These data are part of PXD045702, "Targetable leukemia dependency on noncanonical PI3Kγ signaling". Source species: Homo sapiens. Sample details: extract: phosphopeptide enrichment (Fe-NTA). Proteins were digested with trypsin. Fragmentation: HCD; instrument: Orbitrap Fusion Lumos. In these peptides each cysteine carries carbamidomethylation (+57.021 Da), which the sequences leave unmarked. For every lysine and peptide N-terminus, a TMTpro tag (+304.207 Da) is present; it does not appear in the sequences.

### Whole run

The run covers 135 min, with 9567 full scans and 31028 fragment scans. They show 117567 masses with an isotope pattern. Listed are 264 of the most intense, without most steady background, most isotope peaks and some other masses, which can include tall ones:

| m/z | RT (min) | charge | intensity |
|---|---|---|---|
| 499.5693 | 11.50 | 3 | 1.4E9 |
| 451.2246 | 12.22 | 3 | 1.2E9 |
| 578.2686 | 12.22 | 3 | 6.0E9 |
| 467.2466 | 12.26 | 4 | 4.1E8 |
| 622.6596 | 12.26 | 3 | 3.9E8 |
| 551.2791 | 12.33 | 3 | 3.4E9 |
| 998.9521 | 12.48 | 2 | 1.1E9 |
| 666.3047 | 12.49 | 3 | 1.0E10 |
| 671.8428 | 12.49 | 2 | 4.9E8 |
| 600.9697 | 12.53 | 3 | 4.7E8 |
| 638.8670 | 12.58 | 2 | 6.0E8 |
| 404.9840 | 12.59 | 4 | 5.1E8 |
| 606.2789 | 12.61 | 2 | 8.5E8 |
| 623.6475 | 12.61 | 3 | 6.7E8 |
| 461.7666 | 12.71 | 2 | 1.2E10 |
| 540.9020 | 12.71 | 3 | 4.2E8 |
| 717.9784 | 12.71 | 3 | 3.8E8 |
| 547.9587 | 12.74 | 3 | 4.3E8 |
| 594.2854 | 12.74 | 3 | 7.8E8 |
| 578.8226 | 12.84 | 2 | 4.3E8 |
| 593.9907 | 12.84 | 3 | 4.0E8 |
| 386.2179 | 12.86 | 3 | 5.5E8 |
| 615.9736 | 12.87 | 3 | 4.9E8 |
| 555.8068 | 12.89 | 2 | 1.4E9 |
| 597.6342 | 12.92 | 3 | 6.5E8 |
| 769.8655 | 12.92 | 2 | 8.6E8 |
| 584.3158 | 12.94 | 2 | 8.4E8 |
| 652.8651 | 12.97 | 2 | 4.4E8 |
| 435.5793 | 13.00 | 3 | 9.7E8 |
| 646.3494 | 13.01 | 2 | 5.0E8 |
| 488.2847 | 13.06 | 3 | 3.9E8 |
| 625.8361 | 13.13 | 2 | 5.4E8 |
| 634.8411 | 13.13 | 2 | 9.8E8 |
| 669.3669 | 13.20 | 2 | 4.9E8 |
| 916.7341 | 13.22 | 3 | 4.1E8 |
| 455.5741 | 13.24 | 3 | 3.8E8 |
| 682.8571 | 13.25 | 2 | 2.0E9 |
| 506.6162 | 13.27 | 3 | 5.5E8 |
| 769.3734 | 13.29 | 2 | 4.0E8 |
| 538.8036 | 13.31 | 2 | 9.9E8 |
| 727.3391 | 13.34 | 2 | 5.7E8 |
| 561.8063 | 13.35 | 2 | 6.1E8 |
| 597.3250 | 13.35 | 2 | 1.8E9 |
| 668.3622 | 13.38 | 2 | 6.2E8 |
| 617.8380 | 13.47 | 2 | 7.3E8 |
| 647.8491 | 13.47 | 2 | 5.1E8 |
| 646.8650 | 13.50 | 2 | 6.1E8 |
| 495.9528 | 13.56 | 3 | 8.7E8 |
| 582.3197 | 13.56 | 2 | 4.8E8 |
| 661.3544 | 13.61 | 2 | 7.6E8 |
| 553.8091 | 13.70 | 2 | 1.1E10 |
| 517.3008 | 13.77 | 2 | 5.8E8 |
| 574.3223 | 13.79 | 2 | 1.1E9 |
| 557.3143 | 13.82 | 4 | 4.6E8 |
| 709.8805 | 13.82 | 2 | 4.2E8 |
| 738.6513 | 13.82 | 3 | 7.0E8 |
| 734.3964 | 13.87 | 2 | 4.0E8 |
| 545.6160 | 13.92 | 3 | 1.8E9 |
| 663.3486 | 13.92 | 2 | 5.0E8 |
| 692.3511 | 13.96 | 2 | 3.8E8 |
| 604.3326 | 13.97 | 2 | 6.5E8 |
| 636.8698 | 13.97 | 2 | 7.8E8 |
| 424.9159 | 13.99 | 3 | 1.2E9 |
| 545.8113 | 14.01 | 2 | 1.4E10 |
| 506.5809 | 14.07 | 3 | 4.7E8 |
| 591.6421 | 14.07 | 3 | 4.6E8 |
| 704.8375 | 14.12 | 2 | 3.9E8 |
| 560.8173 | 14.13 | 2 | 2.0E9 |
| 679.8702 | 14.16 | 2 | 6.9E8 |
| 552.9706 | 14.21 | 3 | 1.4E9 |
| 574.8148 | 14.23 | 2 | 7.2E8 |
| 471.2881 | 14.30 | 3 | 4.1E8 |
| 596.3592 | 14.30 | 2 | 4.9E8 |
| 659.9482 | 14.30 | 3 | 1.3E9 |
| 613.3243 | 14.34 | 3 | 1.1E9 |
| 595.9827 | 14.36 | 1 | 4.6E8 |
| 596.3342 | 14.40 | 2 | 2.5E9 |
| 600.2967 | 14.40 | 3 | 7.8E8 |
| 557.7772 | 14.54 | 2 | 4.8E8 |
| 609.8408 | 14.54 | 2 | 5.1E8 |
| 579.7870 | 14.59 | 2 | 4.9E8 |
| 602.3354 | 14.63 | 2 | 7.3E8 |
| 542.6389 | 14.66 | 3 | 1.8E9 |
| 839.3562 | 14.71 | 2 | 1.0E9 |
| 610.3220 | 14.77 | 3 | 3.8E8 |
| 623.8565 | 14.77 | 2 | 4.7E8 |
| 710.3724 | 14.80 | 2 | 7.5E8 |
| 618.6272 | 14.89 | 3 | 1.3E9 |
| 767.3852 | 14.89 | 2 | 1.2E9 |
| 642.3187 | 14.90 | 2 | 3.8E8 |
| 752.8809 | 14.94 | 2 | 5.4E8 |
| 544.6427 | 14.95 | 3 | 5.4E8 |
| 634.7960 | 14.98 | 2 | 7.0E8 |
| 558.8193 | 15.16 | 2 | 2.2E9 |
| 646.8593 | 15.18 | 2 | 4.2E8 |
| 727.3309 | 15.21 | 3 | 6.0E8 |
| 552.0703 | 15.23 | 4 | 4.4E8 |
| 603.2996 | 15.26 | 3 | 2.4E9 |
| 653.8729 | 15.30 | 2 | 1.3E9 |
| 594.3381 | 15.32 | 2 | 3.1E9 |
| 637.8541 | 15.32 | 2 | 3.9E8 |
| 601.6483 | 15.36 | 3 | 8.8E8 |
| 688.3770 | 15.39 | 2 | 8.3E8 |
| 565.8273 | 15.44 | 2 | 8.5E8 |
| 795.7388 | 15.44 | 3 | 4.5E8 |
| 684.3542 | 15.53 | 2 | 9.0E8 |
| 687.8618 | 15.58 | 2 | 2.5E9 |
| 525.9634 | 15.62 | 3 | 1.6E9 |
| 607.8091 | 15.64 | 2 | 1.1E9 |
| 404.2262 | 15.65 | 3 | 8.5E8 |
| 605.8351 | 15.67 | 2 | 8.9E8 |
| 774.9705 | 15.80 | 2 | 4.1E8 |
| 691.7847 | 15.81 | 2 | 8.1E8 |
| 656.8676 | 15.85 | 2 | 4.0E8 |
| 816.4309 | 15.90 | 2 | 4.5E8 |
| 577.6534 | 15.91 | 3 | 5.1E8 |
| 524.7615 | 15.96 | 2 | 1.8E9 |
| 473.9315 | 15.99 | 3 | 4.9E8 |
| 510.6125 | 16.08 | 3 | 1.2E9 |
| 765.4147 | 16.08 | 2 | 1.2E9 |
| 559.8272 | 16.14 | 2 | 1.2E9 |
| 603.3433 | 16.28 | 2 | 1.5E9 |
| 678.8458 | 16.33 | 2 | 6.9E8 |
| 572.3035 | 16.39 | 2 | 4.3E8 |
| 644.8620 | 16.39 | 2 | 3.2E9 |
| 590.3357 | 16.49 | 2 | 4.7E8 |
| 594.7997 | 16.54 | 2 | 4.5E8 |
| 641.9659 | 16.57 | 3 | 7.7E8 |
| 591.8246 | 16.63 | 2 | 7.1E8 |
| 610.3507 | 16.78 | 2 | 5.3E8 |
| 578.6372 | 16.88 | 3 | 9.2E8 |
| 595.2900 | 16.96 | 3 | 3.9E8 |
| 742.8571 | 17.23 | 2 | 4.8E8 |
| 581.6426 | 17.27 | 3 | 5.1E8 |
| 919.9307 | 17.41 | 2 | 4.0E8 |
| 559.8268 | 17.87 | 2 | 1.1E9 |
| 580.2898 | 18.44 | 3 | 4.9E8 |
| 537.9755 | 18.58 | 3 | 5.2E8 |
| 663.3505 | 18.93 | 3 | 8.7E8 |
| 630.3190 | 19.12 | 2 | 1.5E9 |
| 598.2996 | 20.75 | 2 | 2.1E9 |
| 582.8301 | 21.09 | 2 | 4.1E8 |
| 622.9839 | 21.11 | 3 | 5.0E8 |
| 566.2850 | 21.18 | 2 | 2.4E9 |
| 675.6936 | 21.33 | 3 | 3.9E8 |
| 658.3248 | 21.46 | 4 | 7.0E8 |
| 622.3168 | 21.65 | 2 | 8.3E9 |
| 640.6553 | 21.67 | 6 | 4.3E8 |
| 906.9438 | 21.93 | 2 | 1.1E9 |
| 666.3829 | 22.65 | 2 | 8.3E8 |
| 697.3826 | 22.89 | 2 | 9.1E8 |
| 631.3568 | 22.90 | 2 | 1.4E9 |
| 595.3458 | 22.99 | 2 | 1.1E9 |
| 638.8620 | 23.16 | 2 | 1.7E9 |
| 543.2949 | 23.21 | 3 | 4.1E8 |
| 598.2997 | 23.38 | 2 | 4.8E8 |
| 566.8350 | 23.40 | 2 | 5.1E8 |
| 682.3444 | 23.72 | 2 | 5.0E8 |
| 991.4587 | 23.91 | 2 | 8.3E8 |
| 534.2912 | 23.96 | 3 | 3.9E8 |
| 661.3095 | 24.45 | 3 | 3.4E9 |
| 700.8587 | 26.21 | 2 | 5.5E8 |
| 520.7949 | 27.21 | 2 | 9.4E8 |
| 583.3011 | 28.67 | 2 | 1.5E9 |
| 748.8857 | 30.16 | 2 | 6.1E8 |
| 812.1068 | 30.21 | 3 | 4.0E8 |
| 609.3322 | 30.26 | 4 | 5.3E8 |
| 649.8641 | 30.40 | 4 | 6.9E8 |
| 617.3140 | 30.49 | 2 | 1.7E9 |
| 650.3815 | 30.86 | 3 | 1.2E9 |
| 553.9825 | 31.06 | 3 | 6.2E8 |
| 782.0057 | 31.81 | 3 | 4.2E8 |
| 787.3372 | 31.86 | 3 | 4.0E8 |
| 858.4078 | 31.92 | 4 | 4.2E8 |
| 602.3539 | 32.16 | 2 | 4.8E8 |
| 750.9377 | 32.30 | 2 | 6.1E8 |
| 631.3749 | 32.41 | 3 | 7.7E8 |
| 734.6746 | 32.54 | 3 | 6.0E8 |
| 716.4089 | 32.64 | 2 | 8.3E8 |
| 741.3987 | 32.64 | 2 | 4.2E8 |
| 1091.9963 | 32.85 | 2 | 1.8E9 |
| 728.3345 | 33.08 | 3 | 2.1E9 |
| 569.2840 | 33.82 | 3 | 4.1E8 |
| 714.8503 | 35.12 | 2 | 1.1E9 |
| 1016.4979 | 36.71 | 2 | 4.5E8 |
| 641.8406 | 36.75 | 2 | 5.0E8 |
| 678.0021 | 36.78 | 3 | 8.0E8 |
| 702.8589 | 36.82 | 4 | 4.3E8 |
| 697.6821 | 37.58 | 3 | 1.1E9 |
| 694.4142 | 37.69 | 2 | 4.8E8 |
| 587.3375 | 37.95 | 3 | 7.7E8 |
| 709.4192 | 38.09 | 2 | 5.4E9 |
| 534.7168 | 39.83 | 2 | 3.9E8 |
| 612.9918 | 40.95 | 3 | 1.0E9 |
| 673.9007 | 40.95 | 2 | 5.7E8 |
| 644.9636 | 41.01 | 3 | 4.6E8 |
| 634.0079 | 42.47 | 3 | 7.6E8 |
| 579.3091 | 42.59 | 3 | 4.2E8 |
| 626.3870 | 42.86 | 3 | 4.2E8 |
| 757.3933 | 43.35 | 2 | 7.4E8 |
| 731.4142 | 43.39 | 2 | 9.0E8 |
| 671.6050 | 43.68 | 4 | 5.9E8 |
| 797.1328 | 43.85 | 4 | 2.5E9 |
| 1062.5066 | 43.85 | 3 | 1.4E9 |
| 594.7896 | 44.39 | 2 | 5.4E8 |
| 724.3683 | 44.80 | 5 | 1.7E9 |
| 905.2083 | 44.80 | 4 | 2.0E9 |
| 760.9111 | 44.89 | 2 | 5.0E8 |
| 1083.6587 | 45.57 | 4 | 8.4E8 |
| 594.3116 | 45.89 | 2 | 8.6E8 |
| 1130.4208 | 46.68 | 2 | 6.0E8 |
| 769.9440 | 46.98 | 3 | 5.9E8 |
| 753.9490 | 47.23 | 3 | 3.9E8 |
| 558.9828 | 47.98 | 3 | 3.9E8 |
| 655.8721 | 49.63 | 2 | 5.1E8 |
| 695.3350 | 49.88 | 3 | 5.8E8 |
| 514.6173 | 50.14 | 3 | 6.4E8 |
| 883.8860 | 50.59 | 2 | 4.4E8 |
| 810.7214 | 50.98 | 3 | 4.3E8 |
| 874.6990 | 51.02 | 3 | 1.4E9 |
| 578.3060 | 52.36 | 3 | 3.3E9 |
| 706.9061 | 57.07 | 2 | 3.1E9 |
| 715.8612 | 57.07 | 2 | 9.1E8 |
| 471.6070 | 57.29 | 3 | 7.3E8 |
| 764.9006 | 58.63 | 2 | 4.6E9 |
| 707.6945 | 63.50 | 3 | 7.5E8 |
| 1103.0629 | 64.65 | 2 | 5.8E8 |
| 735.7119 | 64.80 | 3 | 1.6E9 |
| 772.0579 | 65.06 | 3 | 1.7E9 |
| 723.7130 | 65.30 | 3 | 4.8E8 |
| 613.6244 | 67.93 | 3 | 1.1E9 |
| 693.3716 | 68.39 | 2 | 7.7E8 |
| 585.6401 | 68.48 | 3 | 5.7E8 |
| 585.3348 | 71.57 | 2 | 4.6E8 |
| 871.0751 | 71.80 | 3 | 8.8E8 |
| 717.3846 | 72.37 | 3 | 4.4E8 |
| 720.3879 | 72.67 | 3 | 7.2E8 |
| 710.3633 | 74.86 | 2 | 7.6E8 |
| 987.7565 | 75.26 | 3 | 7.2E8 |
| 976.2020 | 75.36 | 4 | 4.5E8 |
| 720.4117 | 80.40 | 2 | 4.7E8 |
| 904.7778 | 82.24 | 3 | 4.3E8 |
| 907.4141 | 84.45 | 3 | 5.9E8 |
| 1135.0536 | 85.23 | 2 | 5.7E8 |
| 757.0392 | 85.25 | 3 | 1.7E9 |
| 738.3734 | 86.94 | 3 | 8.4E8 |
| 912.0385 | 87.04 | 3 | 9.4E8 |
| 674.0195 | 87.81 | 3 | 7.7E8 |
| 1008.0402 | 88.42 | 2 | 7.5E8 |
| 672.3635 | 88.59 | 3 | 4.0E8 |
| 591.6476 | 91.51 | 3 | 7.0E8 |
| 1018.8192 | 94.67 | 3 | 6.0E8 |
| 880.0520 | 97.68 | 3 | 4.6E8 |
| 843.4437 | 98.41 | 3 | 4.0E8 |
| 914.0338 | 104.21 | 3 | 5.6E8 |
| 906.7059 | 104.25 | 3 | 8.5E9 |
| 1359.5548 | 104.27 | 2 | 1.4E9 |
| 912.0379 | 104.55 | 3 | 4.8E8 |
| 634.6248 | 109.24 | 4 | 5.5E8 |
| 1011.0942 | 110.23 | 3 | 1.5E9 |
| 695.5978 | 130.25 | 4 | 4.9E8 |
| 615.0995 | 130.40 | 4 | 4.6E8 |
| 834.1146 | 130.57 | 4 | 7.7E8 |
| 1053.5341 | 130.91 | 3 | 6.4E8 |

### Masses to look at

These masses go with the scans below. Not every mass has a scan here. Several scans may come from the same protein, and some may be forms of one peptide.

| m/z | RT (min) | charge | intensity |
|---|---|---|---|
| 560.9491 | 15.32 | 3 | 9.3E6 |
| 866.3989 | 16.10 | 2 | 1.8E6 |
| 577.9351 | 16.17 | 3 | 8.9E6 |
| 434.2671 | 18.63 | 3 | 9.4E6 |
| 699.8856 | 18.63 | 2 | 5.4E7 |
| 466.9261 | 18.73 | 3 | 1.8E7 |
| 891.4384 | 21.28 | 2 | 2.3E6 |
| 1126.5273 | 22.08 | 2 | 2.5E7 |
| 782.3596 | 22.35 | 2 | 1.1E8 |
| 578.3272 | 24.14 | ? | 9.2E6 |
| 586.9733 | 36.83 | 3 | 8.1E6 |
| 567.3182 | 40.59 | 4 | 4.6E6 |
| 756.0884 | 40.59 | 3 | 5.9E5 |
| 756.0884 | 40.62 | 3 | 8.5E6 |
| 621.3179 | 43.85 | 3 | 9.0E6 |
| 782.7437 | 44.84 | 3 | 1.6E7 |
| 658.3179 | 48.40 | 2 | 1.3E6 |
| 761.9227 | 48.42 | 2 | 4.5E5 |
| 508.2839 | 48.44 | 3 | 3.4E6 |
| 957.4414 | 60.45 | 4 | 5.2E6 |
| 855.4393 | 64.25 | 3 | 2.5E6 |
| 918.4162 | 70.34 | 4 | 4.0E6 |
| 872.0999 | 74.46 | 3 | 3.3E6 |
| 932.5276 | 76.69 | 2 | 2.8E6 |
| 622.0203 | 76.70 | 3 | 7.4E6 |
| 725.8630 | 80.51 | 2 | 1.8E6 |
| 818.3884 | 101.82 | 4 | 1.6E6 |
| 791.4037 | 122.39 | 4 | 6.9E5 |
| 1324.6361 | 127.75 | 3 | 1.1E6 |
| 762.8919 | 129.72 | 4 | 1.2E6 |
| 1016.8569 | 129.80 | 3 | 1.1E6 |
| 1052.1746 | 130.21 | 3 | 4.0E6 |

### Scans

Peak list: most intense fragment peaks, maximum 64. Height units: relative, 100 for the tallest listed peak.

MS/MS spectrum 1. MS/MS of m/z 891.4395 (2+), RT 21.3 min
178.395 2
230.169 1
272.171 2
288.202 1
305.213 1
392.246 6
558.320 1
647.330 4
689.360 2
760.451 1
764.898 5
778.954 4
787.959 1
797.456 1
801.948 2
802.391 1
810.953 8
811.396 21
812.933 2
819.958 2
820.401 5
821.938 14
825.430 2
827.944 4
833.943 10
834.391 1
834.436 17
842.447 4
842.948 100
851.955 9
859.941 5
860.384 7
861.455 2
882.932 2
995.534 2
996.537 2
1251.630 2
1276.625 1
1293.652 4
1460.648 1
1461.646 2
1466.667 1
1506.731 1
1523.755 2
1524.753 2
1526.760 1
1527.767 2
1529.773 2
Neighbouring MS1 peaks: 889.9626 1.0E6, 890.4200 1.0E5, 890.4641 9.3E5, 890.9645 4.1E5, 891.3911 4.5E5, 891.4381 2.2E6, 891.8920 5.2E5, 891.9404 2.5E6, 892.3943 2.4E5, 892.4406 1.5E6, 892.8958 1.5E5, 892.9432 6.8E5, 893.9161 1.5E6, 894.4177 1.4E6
Marked peaks: [(272.17, "y2"), (995.53, "y8"), (392.25, "b1"), (558.32, "b3-H3PO4"), (689.36, "b4-H3PO4"), (842.45, "precursor-H3PO4++"), (882.93, "precursor-NH3++"), (305.21, "intact tag"), (996.54, "y8 M+1")]
Suggested sequence: SPS[+79.9663]MPENLNRPR
Confidence: tentative
Close rivals: S[+79.9663]PSMPENLNRPR - speculative
Same sequence; the site is what is uncertain.

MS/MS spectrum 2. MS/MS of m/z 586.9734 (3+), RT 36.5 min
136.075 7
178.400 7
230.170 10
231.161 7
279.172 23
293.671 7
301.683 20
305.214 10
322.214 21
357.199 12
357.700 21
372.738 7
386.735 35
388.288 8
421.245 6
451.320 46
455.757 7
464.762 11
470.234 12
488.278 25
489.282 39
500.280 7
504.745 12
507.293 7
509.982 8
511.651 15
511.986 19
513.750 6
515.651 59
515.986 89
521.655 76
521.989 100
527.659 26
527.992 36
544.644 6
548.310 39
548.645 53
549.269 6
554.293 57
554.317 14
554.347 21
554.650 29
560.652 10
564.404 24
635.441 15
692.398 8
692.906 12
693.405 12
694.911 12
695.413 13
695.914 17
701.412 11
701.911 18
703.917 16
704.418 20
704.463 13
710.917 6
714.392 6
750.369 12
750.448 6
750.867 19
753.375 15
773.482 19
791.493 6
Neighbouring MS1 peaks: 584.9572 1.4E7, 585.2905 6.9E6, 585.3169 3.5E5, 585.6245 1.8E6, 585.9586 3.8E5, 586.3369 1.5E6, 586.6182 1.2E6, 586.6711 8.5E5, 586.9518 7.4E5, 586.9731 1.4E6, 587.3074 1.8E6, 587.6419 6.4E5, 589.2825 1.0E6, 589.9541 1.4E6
Marked peaks: [(451.32, "y1"), (564.40, "y2"), (635.44, "y3"), (231.16, "b1++"), (704.46, "y4-H2O"), (791.49, "y5-H3PO4"), (322.21, "b3-H3PO4++"), (386.74, "b4-H3PO4++"), (470.23, "b5-H3PO4++"), (513.75, "b6-H3PO4++"), (549.27, "b7-H3PO4++"), (554.32, "precursor-H3PO4+++"), (305.21, "intact tag")]
Suggested sequence: RLS[+79.9663]ES[+79.9663]SALK
Confidence: tentative
Close rivals: RLS[+79.9663]ESS[+79.9663]ALK - tentative
Same sequence; the site is what is uncertain.

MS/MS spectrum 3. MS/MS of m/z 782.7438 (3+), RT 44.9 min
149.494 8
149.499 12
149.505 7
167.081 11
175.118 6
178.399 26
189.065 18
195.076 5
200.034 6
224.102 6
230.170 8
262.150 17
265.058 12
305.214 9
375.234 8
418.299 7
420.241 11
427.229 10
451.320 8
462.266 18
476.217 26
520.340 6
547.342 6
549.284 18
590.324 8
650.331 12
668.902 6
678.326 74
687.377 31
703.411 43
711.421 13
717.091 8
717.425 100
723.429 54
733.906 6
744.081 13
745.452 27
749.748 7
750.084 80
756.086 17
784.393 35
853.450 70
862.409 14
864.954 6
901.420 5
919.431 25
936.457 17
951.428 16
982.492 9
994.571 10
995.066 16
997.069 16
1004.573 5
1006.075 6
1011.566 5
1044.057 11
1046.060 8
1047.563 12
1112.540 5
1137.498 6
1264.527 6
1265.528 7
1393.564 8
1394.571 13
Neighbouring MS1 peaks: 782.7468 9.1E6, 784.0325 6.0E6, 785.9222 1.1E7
Marked peaks: [(451.32, "y1"), (418.30, "b1"), (547.34, "b2"), (668.90, "b6++"), (864.95, "b9++"), (520.34, "y2-H3PO4"), (745.45, "y4-H3PO4"), (703.41, "b7-H3PO4++"), (750.08, "precursor-H3PO4+++"), (305.21, "intact tag")]
Suggested sequence: IEVKEES[+79.9663]PQS[+79.9663]K
Confidence: firm

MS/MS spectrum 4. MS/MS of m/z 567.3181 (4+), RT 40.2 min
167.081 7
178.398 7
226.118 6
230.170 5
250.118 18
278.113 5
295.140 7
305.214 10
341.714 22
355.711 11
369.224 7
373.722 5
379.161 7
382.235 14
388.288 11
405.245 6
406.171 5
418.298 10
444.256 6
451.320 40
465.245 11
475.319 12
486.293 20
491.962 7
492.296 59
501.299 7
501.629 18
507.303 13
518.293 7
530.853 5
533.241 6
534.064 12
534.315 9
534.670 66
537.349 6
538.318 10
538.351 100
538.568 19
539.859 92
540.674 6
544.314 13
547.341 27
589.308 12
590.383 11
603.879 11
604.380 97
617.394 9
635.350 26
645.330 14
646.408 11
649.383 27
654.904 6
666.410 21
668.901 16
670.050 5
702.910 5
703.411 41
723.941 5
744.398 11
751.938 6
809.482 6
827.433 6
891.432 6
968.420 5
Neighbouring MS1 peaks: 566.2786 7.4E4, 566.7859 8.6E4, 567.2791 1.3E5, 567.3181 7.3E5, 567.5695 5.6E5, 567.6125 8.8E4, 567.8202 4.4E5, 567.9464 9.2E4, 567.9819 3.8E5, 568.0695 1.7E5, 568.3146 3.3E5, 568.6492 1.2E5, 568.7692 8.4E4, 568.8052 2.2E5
Relative to scan 3, this peptide measures about 79.97 Da lighter. The peaks in common include that scan's b1, b2, b6++ and y1.
Marked peaks: [(451.32, "y1"), (538.35, "y2"), (666.41, "y3"), (382.24, "y4++"), (418.30, "b1"), (547.34, "b2"), (646.41, "b3"), (539.86, "b4++"), (604.38, "b5++"), (668.90, "b6++"), (649.38, "y3-NH3"), (373.72, "y4-NH3++"), (530.85, "b4-H2O++"), (703.41, "b7-H3PO4++"), (751.94, "b8-H3PO4++"), (226.12, "internal PQ"), (305.21, "intact tag")]
Suggested sequence: IEVKEES[+79.9663]PQSK
Confidence: firm

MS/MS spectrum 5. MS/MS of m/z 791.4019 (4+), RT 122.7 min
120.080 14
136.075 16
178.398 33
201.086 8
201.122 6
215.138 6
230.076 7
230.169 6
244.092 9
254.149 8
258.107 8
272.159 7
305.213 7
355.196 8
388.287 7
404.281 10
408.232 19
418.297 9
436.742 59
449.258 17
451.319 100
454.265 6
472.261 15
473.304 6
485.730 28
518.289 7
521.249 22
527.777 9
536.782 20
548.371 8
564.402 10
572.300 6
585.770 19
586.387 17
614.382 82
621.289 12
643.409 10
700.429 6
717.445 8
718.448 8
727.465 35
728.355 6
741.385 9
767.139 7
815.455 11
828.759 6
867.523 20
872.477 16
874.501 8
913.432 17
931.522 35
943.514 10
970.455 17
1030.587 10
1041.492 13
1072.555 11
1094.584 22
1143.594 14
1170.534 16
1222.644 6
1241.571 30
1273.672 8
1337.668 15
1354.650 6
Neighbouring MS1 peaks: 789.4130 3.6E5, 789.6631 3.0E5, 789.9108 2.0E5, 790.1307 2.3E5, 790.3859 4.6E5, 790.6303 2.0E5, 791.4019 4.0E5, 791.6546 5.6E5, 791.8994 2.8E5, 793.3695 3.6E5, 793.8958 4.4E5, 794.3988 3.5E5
Marked peaks: [(451.32, "y1"), (614.38, "y2"), (727.47, "y3"), (874.50, "y4"), (931.52, "y5"), (1094.58, "y6"), (1222.64, "y7"), (1337.67, "y8"), (404.28, "b1"), (741.39, "b4"), (913.43, "b6"), (970.46, "b7"), (1041.49, "b8"), (1170.53, "b9"), (1241.57, "b10"), (1354.65, "b11"), (867.52, "y5-CH4SO"), (1030.59, "y6-CH4SO"), (1273.67, "y8-CH4SO"), (473.30, "b2-H3PO4"), (586.39, "b3-H3PO4"), (643.41, "b4-H3PO4"), (700.43, "b5-H3PO4"), (815.46, "b6-H3PO4"), (872.48, "b7-H3PO4"), (943.51, "b8-H3PO4"), (1072.56, "b9-H3PO4"), (1143.59, "b10-H3PO4"), (201.09, "internal AE"), (201.12, "internal TV"), (215.14, "internal IT"), (230.08, "internal GGD"), (244.09, "internal DQ"), (254.15, "internal ITG-H2O"), (258.11, "internal GAE"), (272.16, "internal ITG"), (136.08, "imm. Y"), (305.21, "intact tag")]
Suggested sequence: VS[+79.9663]LGGDGAEAITGLTVDQYGM[+15.9949]LYK
Confidence: firm

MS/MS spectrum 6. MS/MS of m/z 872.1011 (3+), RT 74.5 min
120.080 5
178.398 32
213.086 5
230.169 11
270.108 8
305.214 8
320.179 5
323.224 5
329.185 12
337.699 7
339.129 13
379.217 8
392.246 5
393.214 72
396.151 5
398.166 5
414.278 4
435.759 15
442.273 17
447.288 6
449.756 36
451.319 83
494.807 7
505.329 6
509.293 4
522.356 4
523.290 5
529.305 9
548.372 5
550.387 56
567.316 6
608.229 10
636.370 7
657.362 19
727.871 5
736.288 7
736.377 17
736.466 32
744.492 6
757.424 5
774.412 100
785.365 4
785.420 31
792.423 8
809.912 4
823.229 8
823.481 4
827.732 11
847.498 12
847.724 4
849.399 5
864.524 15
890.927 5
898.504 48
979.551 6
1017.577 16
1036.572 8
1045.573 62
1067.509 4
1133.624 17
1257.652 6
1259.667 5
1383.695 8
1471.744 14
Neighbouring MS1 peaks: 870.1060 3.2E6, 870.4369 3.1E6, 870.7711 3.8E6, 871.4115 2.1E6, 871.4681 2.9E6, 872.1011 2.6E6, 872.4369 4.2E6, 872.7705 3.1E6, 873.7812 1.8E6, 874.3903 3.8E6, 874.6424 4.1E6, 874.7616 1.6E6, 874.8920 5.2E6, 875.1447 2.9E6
Marked peaks: [(451.32, "y1"), (550.39, "y2"), (736.47, "y3"), (864.52, "y4"), (979.55, "y5"), (1036.57, "y6"), (1133.62, "y7"), (567.32, "y7++"), (785.37, "y11++"), (442.27, "b1"), (529.31, "b2"), (657.36, "b3"), (329.19, "b3++"), (785.42, "b4"), (393.21, "b4++"), (898.50, "b5"), (449.76, "b5++"), (1045.57, "b6"), (523.29, "b6++"), (1257.65, "b8"), (847.50, "y4-NH3"), (1259.67, "y9-H3PO4"), (1471.74, "y11-H3PO4"), (736.38, "y11-H3PO4++"), (809.91, "y12-H3PO4++"), (320.18, "b3-H2O++"), (1383.70, "b10-H3PO4"), (890.93, "b14-H3PO4++"), (414.28, "a1"), (757.42, "a4"), (1017.58, "a6"), (213.09, "internal PD"), (270.11, "internal PDG"), (398.17, "internal PGDQ"), (120.08, "imm. F"), (305.21, "intact tag")]
Suggested sequence: HSQQLFPDGS[+79.9663]PGDQWVK
Confidence: firm

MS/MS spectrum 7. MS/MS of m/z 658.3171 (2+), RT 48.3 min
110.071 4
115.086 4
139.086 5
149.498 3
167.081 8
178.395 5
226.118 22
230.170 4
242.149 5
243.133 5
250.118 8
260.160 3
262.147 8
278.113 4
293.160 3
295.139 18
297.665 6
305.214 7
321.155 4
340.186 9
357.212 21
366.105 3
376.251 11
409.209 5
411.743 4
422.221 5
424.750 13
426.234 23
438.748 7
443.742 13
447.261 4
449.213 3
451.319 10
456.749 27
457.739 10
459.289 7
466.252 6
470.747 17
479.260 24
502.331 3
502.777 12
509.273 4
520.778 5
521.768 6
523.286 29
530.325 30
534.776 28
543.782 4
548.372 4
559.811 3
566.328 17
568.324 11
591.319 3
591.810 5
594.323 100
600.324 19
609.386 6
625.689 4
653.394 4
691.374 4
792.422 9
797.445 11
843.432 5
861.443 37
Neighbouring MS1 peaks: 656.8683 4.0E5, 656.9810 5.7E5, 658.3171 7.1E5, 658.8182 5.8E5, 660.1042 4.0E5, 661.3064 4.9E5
Marked peaks: [(260.16, "y2"), (357.21, "y3"), (376.25, "b1"), (523.29, "b2"), (594.32, "b3"), (691.37, "b4"), (792.42, "b5"), (242.15, "y2-H2O"), (243.13, "y2-NH3"), (340.19, "y3-NH3"), (426.23, "y4-H3PO4"), (459.29, "b2-CH4SO"), (530.33, "b3-CH4SO"), (861.44, "b6-H3PO4"), (566.33, "a3"), (366.11, "internal PTS[+79.9663]"), (305.21, "intact tag")]
Suggested sequence: AM[+15.9949]APTS[+79.9663]PQI
Confidence: firm

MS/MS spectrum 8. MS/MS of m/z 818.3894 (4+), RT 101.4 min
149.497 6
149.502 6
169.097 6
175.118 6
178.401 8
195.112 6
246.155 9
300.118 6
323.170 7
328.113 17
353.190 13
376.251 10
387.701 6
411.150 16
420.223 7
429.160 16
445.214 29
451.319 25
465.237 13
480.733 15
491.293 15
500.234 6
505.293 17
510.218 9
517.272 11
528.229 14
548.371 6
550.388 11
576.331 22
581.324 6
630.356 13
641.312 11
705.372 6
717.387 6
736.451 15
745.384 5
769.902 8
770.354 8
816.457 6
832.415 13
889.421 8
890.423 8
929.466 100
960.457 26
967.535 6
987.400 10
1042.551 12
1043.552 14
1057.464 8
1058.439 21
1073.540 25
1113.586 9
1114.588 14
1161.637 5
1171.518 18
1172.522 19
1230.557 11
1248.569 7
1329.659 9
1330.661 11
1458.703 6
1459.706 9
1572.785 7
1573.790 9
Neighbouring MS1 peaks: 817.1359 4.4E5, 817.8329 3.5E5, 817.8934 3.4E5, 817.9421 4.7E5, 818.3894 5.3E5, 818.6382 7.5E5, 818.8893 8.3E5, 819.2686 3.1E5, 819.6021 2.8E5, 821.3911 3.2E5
Marked peaks: [(175.12, "y1"), (246.16, "y2"), (517.27, "y5"), (630.36, "y6"), (745.38, "y7"), (832.42, "y8"), (929.47, "y9"), (465.24, "y9++"), (1042.55, "y10"), (1113.59, "y11"), (1329.66, "y13"), (1458.70, "y14"), (376.25, "b1"), (505.29, "b2"), (576.33, "b3"), (705.37, "b4"), (987.40, "b6"), (1058.44, "b7"), (1171.52, "b8"), (889.42, "b6-H3PO4"), (960.46, "b7-H3PO4"), (1073.54, "b8-H3PO4"), (300.12, "internal PSD"), (328.11, "internal PDD"), (429.16, "internal PDDT"), (528.23, "internal PDDTV"), (641.31, "internal PDDTVI"), (890.42, "b6-H3PO4 M+1"), (1043.55, "y10 M+1"), (1114.59, "y11 M+1"), (1172.52, "b8 M+1"), (1330.66, "y13 M+1"), (1459.71, "y14 M+1")]
Suggested sequence: AEAES[+79.9663]DALPDDTVIESEALPSDIAAEAR selected as M+1
Confidence: firm

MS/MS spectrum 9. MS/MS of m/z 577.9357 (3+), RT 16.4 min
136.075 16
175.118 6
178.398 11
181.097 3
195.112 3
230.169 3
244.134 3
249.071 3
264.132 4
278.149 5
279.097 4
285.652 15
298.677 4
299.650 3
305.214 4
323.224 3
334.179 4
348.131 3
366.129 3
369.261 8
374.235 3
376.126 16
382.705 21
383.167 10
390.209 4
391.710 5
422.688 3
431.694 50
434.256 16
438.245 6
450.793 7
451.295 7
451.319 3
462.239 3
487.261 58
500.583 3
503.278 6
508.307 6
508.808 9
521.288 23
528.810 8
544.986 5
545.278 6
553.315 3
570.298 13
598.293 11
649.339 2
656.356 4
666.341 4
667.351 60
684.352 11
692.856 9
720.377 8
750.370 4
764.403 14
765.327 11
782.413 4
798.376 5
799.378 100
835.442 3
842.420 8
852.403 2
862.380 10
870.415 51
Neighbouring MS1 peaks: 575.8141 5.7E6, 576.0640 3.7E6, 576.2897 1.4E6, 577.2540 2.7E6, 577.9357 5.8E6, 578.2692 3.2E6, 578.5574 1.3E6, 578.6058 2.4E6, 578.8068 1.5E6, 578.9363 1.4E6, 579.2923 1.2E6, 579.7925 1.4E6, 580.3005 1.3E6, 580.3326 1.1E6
Marked peaks: [(175.12, "y1"), (390.21, "y4"), (487.26, "y5"), (244.13, "y5++"), (765.33, "y7"), (383.17, "y7++"), (862.38, "y8"), (431.69, "y8++"), (434.26, "b1"), (521.29, "b2"), (684.35, "b3"), (799.38, "b4"), (870.42, "b5"), (570.30, "y6-H3PO4"), (285.65, "y6-H3PO4++"), (667.35, "y7-H3PO4"), (334.18, "y7-H3PO4++"), (764.40, "y8-H3PO4"), (382.71, "y8-H3PO4++"), (422.69, "y8-H2O++"), (835.44, "y9-H3PO4"), (503.28, "b2-H2O"), (666.34, "b3-H2O"), (852.40, "b5-H2O"), (656.36, "a3"), (842.42, "a5"), (545.28, "precursor-H3PO4+++"), (195.11, "internal PP"), (279.10, "internal YD"), (366.13, "internal SYD"), (376.13, "internal PPT[+79.9663]"), (136.08, "imm. Y"), (305.21, "intact tag")]
Suggested sequence: ESYDAPPT[+79.9663]PSGAR
Confidence: firm

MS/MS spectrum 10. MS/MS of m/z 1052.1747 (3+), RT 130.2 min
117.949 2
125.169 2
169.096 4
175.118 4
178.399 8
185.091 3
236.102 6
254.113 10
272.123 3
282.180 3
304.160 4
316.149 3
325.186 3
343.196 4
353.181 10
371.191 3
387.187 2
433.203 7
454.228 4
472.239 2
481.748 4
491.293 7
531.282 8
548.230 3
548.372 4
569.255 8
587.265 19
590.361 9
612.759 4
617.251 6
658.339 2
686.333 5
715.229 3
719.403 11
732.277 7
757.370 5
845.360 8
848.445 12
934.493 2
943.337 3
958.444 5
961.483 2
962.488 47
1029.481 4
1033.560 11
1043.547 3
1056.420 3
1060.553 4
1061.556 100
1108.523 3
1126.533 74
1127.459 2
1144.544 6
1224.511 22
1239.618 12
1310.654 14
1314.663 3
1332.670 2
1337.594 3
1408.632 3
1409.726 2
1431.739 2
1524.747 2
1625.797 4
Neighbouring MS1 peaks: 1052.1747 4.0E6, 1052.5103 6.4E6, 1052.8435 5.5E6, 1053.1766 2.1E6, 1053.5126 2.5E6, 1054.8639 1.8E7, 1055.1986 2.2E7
Marked peaks: [(175.12, "y1"), (304.16, "y2"), (433.20, "y3"), (548.23, "y4"), (715.23, "y5"), (943.34, "y7"), (1056.42, "y8"), (1127.46, "y9"), (1224.51, "y10"), (612.76, "y10++"), (1337.59, "y11"), (1408.63, "y12"), (491.29, "b1"), (590.36, "b2"), (719.40, "b3"), (848.45, "b4"), (962.49, "b5"), (1061.56, "b6"), (1332.67, "b9"), (1431.74, "b10"), (617.25, "y5-H3PO4"), (732.28, "y6-H3PO4"), (845.36, "y7-H3PO4"), (958.44, "y8-H3PO4"), (1029.48, "y9-H3PO4"), (1126.53, "y10-H3PO4"), (1239.62, "y11-H3PO4"), (1310.65, "y12-H3PO4"), (1409.73, "y13-H3PO4"), (1524.75, "y14-H3PO4"), (1625.80, "y15-H3PO4"), (1043.55, "b6-H2O"), (1314.66, "b9-H2O"), (934.49, "a5"), (1033.56, "a6"), (169.10, "internal PA"), (185.09, "internal PS"), (254.11, "internal PSS-H2O"), (272.12, "internal PSS"), (282.18, "internal ALP"), (316.15, "internal VTD"), (371.19, "internal VPSS"), (387.19, "internal TDVA"), (472.24, "internal PSSVT"), (587.27, "internal PSSVTD")]
Suggested sequence: WVEENVPSSVTDVALPALLDS[+79.9663]DEER
Confidence: firm

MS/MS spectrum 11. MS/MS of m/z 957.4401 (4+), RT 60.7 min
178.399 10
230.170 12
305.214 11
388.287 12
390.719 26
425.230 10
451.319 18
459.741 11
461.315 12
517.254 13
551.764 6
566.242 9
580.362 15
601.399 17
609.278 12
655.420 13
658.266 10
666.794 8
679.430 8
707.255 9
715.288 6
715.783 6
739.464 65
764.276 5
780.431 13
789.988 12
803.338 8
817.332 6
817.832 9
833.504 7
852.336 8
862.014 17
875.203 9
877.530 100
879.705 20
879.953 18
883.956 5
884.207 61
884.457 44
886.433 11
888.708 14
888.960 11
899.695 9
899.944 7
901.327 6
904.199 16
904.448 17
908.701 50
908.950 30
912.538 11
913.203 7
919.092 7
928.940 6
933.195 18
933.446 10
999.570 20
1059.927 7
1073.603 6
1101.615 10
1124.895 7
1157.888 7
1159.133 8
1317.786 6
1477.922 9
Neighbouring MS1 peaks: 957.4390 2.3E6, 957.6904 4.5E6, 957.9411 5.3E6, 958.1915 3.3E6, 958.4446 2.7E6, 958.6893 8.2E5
Marked peaks: [(451.32, "y1"), (580.36, "y2"), (679.43, "y3"), (877.53, "y5"), (655.42, "y6++"), (1477.92, "y8"), (739.46, "y8++"), (789.99, "y9++"), (833.50, "y10++"), (862.01, "y11++"), (912.54, "y12++"), (999.57, "y14++"), (1101.62, "y16++"), (461.32, "b1"), (780.43, "b4"), (390.72, "b4++"), (1124.90, "b17++"), (425.23, "b5-H3PO4++"), (566.24, "b7-H3PO4++"), (707.26, "b9-H3PO4++"), (764.28, "b10-H3PO4++"), (601.40, "internal PAK"), (305.21, "intact tag")]
Suggested sequence: RFGDS[+79.9663]S[+79.9663]DS[+79.9663]DNGFSSTGSTPAKPTVEK
Confidence: firm

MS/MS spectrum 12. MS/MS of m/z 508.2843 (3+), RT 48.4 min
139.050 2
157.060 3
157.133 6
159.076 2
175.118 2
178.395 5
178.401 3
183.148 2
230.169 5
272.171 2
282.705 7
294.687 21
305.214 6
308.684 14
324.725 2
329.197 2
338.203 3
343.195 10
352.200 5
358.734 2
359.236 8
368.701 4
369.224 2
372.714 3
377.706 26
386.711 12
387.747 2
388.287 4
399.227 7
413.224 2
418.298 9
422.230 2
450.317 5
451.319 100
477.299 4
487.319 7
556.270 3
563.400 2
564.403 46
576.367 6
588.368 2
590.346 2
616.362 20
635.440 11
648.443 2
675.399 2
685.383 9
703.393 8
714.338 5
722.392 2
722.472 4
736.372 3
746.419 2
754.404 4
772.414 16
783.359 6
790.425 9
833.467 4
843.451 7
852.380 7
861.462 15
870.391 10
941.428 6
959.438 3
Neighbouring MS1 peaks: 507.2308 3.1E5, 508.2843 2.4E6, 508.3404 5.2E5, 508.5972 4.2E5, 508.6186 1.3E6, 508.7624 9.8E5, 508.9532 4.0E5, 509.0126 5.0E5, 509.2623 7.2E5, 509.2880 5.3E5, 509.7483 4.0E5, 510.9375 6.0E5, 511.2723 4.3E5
Marked peaks: [(451.32, "y1"), (564.40, "y2"), (282.71, "y2++"), (635.44, "y3"), (722.47, "y4"), (418.30, "b1"), (714.34, "b3"), (959.44, "b6"), (487.32, "b2-H3PO4"), (616.36, "b3-H3PO4"), (703.39, "b4-H3PO4"), (783.36, "b4-H2O"), (790.43, "b5-H3PO4"), (870.39, "b5-H2O"), (861.46, "b6-H3PO4"), (941.43, "b6-H2O"), (159.08, "internal SA"), (305.21, "intact tag")]
Suggested sequence: LS[+79.9663]ESSALK
Confidence: firm

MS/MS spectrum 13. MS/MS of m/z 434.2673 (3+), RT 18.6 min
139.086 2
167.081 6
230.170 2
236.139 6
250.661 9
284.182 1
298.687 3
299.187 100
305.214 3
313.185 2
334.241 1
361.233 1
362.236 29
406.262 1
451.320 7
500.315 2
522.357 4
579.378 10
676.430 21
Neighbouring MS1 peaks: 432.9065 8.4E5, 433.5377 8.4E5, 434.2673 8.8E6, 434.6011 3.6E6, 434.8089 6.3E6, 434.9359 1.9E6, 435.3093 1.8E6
Marked peaks: [(451.32, "y1"), (522.36, "y2"), (579.38, "y3"), (676.43, "y4"), (362.24, "b1"), (334.24, "a1"), (500.32, "a3"), (305.21, "intact tag")]
Suggested sequence: GPS[-18.0106]PPGAK
Confidence: good

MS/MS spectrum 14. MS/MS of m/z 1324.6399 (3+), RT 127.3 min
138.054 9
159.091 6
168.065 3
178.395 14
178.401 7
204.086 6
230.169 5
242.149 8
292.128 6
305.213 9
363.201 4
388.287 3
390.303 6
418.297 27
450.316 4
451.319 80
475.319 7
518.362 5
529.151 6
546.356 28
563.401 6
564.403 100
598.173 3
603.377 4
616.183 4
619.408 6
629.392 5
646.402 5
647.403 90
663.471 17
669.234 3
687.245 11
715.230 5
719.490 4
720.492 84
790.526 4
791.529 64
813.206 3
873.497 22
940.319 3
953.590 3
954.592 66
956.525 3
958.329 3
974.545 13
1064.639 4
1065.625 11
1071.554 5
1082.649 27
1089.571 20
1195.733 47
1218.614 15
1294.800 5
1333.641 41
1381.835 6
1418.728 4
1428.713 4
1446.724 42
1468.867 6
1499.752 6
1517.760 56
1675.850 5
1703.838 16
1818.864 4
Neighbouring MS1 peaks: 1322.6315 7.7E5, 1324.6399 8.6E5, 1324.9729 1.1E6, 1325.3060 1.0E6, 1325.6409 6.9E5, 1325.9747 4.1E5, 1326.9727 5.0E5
Marked peaks: [(451.32, "y1"), (564.40, "y2"), (663.47, "y3"), (720.49, "y4"), (791.53, "y5"), (954.59, "y6"), (1082.65, "y7"), (1195.73, "y8"), (1294.80, "y9"), (1381.84, "y10"), (1468.87, "y11"), (418.30, "b1"), (475.32, "b2"), (546.36, "b3"), (647.40, "b4"), (873.50, "b6"), (974.55, "b7"), (1089.57, "b8"), (1218.61, "b9"), (1333.64, "b10"), (1446.72, "b11"), (1517.76, "b12"), (1703.84, "b13"), (1818.86, "b14"), (1065.63, "y7-NH3"), (629.39, "b4-H2O"), (1071.55, "b8-H2O"), (1428.71, "b11-H2O"), (1499.75, "b12-H2O"), (390.30, "a1"), (518.36, "a3"), (619.41, "a4"), (1418.73, "a11"), (1675.85, "a13"), (242.15, "internal LQ"), (292.13, "internal QY"), (687.25, "internal PETDED"), (159.09, "imm. W"), (305.21, "intact tag")]
Suggested sequence: LGATPETDEDLAWDS[+79.9663]DNDSSSSVLQYAGVLK
Confidence: speculative
Close rivals: LGATPETDEDLAWDSDNDS[+79.9663]SSSVLQYAGVLK - speculative; LGATPETDEDLAWDSDNDSS[+79.9663]SSVLQYAGVLK - speculative
Same sequence; the site is what is uncertain.

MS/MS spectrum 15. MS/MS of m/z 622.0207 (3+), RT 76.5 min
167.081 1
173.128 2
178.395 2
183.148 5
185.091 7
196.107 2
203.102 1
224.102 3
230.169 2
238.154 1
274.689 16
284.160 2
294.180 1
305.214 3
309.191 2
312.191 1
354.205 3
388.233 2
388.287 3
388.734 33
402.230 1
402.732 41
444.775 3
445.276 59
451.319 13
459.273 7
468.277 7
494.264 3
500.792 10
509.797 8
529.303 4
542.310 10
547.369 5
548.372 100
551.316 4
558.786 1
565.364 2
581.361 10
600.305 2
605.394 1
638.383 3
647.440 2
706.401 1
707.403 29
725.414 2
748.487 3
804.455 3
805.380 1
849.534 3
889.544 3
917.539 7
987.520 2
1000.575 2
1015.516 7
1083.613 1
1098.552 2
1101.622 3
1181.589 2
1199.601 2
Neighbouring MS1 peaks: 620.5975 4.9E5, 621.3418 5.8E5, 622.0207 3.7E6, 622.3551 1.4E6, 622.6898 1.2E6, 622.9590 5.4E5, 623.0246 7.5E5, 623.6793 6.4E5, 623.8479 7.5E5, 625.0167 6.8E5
Marked peaks: [(451.32, "y1"), (548.37, "y2"), (274.69, "y2++"), (647.44, "y3"), (748.49, "y4"), (849.53, "y5"), (468.28, "b1"), (581.36, "b2"), (638.38, "b3"), (805.38, "b4"), (1015.52, "b6"), (707.40, "b4-H3PO4"), (804.46, "b5-H3PO4"), (917.54, "b6-H3PO4"), (1098.55, "b7-H2O"), (1199.60, "b8-H2O"), (987.52, "a6"), (185.09, "internal TT-H2O"), (203.10, "internal TT"), (294.18, "internal PIT-H2O"), (312.19, "internal PIT"), (305.21, "intact tag")]
Suggested sequence: YLGS[+79.9663]PITTVPK
Confidence: firm

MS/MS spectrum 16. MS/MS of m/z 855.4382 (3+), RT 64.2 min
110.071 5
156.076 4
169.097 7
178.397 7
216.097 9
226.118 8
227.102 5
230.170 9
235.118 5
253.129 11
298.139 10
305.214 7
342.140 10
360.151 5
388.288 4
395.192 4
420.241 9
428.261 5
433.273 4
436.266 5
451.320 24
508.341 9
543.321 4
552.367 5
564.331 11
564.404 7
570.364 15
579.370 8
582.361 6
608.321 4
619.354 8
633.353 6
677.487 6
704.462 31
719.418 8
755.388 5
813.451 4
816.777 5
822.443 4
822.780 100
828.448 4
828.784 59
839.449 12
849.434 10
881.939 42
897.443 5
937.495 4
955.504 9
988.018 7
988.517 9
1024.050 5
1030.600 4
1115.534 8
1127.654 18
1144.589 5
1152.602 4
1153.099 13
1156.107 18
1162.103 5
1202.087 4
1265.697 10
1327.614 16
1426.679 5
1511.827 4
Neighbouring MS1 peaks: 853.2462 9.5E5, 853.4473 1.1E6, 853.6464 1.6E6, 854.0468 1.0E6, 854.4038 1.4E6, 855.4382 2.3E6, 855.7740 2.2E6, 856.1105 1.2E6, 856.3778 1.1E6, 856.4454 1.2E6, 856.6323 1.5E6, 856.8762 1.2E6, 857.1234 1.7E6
Marked peaks: [(451.32, "y1"), (508.34, "y2"), (704.46, "y4"), (619.35, "y8++"), (420.24, "b1"), (608.32, "b3"), (755.39, "b4"), (955.50, "b6"), (1115.53, "b7"), (1327.61, "b9"), (1426.68, "b10"), (570.36, "y8-H3PO4++"), (1511.83, "y11-H3PO4"), (1024.05, "y16-H3PO4++"), (937.50, "b6-H2O"), (881.94, "b13-H3PO4++"), (822.78, "precursor-H3PO4+++"), (849.43, "precursor-H2O+++"), (305.21, "intact tag")]
Suggested sequence: DTSFTVCPDVPRT[+79.9663]PVGK
Confidence: firm

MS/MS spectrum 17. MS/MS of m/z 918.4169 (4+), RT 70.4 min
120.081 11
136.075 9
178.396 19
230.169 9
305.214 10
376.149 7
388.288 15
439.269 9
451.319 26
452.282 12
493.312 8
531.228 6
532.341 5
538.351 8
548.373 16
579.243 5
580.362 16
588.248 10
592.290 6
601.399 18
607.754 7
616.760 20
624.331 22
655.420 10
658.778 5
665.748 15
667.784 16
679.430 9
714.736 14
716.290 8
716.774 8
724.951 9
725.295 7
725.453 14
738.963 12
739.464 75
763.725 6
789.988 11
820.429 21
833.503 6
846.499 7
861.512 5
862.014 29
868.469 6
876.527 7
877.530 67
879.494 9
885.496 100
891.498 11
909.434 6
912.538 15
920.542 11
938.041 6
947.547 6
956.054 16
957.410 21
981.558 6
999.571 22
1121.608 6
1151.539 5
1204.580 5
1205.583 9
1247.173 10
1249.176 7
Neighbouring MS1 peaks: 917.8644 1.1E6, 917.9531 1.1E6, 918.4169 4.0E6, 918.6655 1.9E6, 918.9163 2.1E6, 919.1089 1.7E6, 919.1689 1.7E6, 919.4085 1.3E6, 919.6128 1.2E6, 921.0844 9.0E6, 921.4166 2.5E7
Against scan 11, this peptide measures about 156.09 Da lighter. Shared peaks include scan 11's y5, y6++, y8++, y9++, y10++, y11++, y12++ and y14++. Shifted by that mass: scan 11's b4 to 624.33 (b3 here).
Marked peaks: [(451.32, "y1"), (580.36, "y2"), (679.43, "y3"), (877.53, "y5"), (439.27, "y5++"), (655.42, "y6++"), (739.46, "y8++"), (493.31, "y8+++"), (789.99, "y9++"), (833.50, "y10++"), (862.01, "y11++"), (912.54, "y12++"), (956.05, "y13++"), (999.57, "y14++"), (452.28, "b1"), (624.33, "b3"), (947.55, "y13-NH3++"), (601.40, "internal PAK"), (120.08, "imm. F"), (305.21, "intact tag")]
Suggested sequence: FGDS[+79.9663]S[+79.9663]DS[+79.9663]DNGFSSTGSTPAKPTVEK
Confidence: good

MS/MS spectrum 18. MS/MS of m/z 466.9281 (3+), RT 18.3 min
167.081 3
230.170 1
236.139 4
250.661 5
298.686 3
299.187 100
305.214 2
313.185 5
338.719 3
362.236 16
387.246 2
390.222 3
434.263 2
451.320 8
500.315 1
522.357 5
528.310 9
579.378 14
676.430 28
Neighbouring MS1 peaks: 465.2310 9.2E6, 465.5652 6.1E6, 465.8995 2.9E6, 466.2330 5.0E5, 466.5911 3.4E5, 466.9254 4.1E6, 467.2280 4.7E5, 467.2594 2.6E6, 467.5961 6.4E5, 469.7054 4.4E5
Relative to scan 13, the neutral mass is about 97.98 Da heavier. Recurring here: scan 13's b1, y1, y2, y3 and y4.
Marked peaks: [(451.32, "y1"), (522.36, "y2"), (579.38, "y3"), (676.43, "y4"), (338.72, "y4++"), (387.25, "y5++"), (362.24, "b1"), (528.31, "b3-H3PO4"), (434.26, "precursor-H3PO4+++"), (305.21, "intact tag")]
Suggested sequence: GPS[+79.9663]PPGAK
Confidence: firm

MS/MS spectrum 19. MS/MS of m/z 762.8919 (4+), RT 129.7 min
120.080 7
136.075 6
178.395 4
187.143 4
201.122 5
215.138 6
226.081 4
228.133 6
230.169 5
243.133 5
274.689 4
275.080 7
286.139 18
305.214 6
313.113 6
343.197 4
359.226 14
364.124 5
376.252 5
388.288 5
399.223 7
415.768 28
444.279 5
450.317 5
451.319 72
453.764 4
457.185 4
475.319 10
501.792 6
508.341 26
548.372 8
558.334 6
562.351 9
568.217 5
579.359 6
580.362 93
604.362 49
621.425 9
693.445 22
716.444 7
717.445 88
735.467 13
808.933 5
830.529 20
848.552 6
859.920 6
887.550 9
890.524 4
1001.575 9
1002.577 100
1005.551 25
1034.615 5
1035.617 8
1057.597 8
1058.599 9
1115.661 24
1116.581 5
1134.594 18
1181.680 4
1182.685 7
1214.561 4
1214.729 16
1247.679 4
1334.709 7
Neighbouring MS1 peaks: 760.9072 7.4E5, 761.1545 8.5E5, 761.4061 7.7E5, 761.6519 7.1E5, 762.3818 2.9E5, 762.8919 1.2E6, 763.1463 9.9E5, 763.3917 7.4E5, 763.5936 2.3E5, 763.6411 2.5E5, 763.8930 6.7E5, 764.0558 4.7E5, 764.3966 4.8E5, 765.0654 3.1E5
Marked peaks: [(451.32, "y1"), (580.36, "y2"), (693.45, "y3"), (376.25, "b1"), (475.32, "b2"), (604.36, "b3"), (717.45, "b4"), (830.53, "b5"), (887.55, "b6"), (1002.58, "b7"), (1115.66, "b8"), (1214.73, "b9"), (562.35, "y2-H2O"), (890.52, "y5-H3PO4"), (1005.55, "y6-H3PO4"), (1134.59, "y7-H3PO4"), (1214.56, "y7-H2O"), (1247.68, "y8-H3PO4"), (1334.71, "y9-H3PO4"), (201.12, "internal SL"), (215.14, "internal EL-CO"), (228.13, "internal VQ"), (243.13, "internal EL"), (275.08, "internal NC"), (286.14, "internal LGD"), (399.22, "internal LLGD"), (305.21, "intact tag")]
Suggested sequence: AVELLGDIVQNCSLEDS[+79.9663]QIEK
Confidence: firm

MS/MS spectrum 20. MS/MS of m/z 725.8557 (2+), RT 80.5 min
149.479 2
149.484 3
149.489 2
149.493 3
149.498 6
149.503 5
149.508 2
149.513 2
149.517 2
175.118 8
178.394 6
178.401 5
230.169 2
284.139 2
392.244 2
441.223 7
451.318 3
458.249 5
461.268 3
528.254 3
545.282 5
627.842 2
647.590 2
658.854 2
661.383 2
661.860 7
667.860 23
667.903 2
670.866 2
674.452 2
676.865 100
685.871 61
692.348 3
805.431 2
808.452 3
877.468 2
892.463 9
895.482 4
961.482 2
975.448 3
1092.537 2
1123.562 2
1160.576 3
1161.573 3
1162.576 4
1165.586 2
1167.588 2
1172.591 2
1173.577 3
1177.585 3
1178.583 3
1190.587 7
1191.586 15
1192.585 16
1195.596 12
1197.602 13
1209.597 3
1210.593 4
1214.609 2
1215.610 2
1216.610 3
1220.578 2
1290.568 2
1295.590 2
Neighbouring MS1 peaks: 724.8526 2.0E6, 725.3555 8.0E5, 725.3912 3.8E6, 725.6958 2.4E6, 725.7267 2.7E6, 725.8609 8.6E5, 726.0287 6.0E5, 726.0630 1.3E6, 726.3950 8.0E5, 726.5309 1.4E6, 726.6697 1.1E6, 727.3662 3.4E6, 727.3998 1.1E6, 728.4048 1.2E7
Marked peaks: [(175.12, "y1"), (458.25, "y3"), (545.28, "y4"), (692.35, "y5"), (805.43, "y6"), (892.46, "y7"), (392.24, "b1"), (441.22, "y3-NH3"), (528.25, "y4-NH3"), (961.48, "y8-H3PO4"), (461.27, "b2-H3PO4"), (661.38, "b4-H3PO4"), (808.45, "b5-H3PO4"), (895.48, "b6-H3PO4"), (975.45, "b6-H2O"), (676.87, "precursor-H3PO4++")]
Suggested sequence: SS[+79.9663]SLFSPWR
Confidence: good

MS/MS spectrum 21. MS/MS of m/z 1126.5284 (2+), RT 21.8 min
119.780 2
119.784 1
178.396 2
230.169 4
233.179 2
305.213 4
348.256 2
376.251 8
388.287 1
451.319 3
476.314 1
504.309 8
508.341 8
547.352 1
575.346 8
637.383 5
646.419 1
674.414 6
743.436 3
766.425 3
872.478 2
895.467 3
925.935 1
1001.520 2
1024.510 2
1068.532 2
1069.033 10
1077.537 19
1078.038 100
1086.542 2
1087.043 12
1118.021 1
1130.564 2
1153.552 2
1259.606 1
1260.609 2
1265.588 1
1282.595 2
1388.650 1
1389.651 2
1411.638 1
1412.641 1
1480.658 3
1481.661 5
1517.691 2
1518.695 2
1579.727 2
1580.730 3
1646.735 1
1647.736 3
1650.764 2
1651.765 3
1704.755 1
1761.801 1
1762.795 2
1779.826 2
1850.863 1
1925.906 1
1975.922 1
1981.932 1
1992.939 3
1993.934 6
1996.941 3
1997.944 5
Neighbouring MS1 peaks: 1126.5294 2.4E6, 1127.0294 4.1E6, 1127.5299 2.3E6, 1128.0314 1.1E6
Marked peaks: [(451.32, "y1"), (508.34, "y2"), (637.38, "y3"), (766.43, "y4"), (895.47, "y5"), (1024.51, "y6"), (1153.55, "y7"), (1282.60, "y8"), (1411.64, "y9"), (376.25, "b1"), (504.31, "b2"), (575.35, "b3"), (674.41, "b4"), (1480.66, "y10-H3PO4"), (1579.73, "y11-H3PO4"), (1650.76, "y12-H3PO4"), (743.44, "b5-H3PO4"), (872.48, "b6-H3PO4"), (1001.52, "b7-H3PO4"), (1130.56, "b8-H3PO4"), (1259.61, "b9-H3PO4"), (1388.65, "b10-H3PO4"), (1517.69, "b11-H3PO4"), (1646.74, "b12-H3PO4"), (348.26, "a1"), (476.31, "a2"), (547.35, "a3"), (646.42, "a4"), (1077.54, "precursor-H3PO4++"), (1118.02, "precursor-NH3++"), (305.21, "intact tag"), (1260.61, "b9-H3PO4 M+1"), (1389.65, "b10-H3PO4 M+1"), (1412.64, "y9 M+1"), (1481.66, "y10-H3PO4 M+1"), (1518.70, "b11-H3PO4 M+1"), (1580.73, "y11-H3PO4 M+1")]
Suggested sequence: AQAVS[+79.9663]EEEEEEEGK
Confidence: firm

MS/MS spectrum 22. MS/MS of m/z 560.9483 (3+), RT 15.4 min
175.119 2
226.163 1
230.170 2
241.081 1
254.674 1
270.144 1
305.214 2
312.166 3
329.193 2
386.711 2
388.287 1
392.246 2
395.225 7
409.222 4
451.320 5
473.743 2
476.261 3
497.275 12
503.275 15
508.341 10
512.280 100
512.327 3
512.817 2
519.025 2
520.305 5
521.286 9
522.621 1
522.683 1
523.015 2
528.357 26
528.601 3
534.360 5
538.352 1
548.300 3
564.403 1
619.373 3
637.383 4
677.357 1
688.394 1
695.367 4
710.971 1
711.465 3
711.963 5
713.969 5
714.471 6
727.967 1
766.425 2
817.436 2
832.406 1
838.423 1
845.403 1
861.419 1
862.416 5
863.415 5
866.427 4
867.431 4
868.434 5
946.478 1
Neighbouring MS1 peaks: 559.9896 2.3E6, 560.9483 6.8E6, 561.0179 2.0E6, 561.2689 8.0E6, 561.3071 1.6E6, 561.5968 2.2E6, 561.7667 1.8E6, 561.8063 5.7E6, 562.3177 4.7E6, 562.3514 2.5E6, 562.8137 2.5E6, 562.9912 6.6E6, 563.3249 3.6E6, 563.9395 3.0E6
Marked peaks: [(451.32, "y1"), (226.16, "y1++"), (508.34, "y2"), (254.67, "y2++"), (637.38, "y3"), (766.43, "y4"), (392.25, "b1"), (520.31, "b2"), (619.37, "b3"), (503.28, "b2-NH3"), (688.39, "b4-H3PO4"), (817.44, "b5-H3PO4"), (946.48, "b6-H3PO4"), (305.21, "intact tag")]
Suggested sequence: SQVS[+79.9663]EEEGK
Confidence: firm

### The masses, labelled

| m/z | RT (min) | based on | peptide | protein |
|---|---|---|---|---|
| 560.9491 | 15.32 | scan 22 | SQVS[+79.9663]EEEGK | EPB41 |
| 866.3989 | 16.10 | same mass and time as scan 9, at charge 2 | ESYDAPPT[+79.9663]PSGAR | WRNIP1 |
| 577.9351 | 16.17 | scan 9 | ESYDAPPT[+79.9663]PSGAR | WRNIP1 |
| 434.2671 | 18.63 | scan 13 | GPS[-18.0106]PPGAK | WRNIP1 |
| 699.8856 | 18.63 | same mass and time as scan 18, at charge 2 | GPS[+79.9663]PPGAK | WRNIP1 |
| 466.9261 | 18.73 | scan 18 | GPS[+79.9663]PPGAK | WRNIP1 |
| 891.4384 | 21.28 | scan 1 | SPS[+79.9663]MPENLNRPR (site uncertain) | CDC25C |
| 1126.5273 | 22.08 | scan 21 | AQAVS[+79.9663]EEEEEEEGK | DDX24 |
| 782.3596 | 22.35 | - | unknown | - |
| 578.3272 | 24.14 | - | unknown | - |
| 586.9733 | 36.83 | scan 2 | RLS[+79.9663]ES[+79.9663]SALK (site uncertain) | WRNIP1 |
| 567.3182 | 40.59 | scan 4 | IEVKEES[+79.9663]PQSK | EPB41 |
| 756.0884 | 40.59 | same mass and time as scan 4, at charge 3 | IEVKEES[+79.9663]PQSK | EPB41 |
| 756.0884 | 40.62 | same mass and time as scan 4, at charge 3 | IEVKEES[+79.9663]PQSK | EPB41 |
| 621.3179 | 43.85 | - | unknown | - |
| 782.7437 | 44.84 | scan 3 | IEVKEES[+79.9663]PQS[+79.9663]K | EPB41 |
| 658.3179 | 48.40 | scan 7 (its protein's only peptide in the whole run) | AM[+15.9949]APTS[+79.9663]PQI | MRPL9 (rests on one peptide) |
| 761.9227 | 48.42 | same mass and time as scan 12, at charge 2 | LS[+79.9663]ESSALK | WRNIP1 |
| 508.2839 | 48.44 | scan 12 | LS[+79.9663]ESSALK | WRNIP1 |
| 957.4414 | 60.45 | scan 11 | RFGDS[+79.9663]S[+79.9663]DS[+79.9663]DNGFSSTGSTPAKPTVEK | DCP2 |
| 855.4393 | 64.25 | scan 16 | DTSFTVCPDVPRT[+79.9663]PVGK | CDC25C |
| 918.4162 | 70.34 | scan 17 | FGDS[+79.9663]S[+79.9663]DS[+79.9663]DNGFSSTGSTPAKPTVEK | DCP2 |
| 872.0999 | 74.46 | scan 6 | HSQQLFPDGS[+79.9663]PGDQWVK | DCP2 |
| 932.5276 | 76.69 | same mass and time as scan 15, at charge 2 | YLGS[+79.9663]PITTVPK | CDC25C |
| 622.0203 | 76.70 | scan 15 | YLGS[+79.9663]PITTVPK | CDC25C |
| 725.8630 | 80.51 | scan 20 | SS[+79.9663]SLFSPWR | GPBP1L1 |
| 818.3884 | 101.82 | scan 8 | AEAES[+79.9663]DALPDDTVIESEALPSDIAAEAR selected as M+1 | DDX24 |
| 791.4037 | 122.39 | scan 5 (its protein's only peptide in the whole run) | VS[+79.9663]LGGDGAEAITGLTVDQYGM[+15.9949]LYK | ATXN1L (rests on one peptide) |
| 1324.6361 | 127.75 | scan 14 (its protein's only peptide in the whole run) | LGATPETDEDLAWDS[+79.9663]DNDSSSSVLQYAGVLK (site uncertain) | C19orf47 (rests on one peptide) |
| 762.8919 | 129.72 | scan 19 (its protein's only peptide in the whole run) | AVELLGDIVQNCSLEDS[+79.9663]QIEK | UQCRC1 (rests on one peptide) |
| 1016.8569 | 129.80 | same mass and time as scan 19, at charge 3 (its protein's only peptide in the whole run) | AVELLGDIVQNCSLEDS[+79.9663]QIEK | UQCRC1 (rests on one peptide) |
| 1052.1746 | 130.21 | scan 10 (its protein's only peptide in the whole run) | WVEENVPSSVTDVALPALLDS[+79.9663]DEER | TMEM87A (rests on one peptide) |

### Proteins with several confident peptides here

- Scans 1, 15 and 16: 3 peptides of M-phase inducer phosphatase 3 (CDC25C, P30307). These scans cover residues 36-52, 165-175 and 214-225 of its 473 residues.
- Scans 2, 9, 12, 13 and 18: 4 peptides of ATPase WRNIP1 (WRNIP1, Q96S55). These scans cover residues 63-70, 73-81 and 109-121 of its 665 residues.
- Scans 3, 4 and 22: 2 peptides of Protein 4.1 (EPB41, P11171). These scans cover residues 92-100 and 182-192 of its 864 residues.
- Scans 6, 11 and 17: 3 peptides of m7GpppN-mRNA hydrolase (DCP2, Q8IU60). These scans cover residues 242-267 and 275-291 of its 420 residues.
- Scans 8 and 21: 2 peptides of ATP-dependent RNA helicase DDX24 (DDX24, Q9GZR7). These scans cover residues 78-91 and 291-318 of its 859 residues.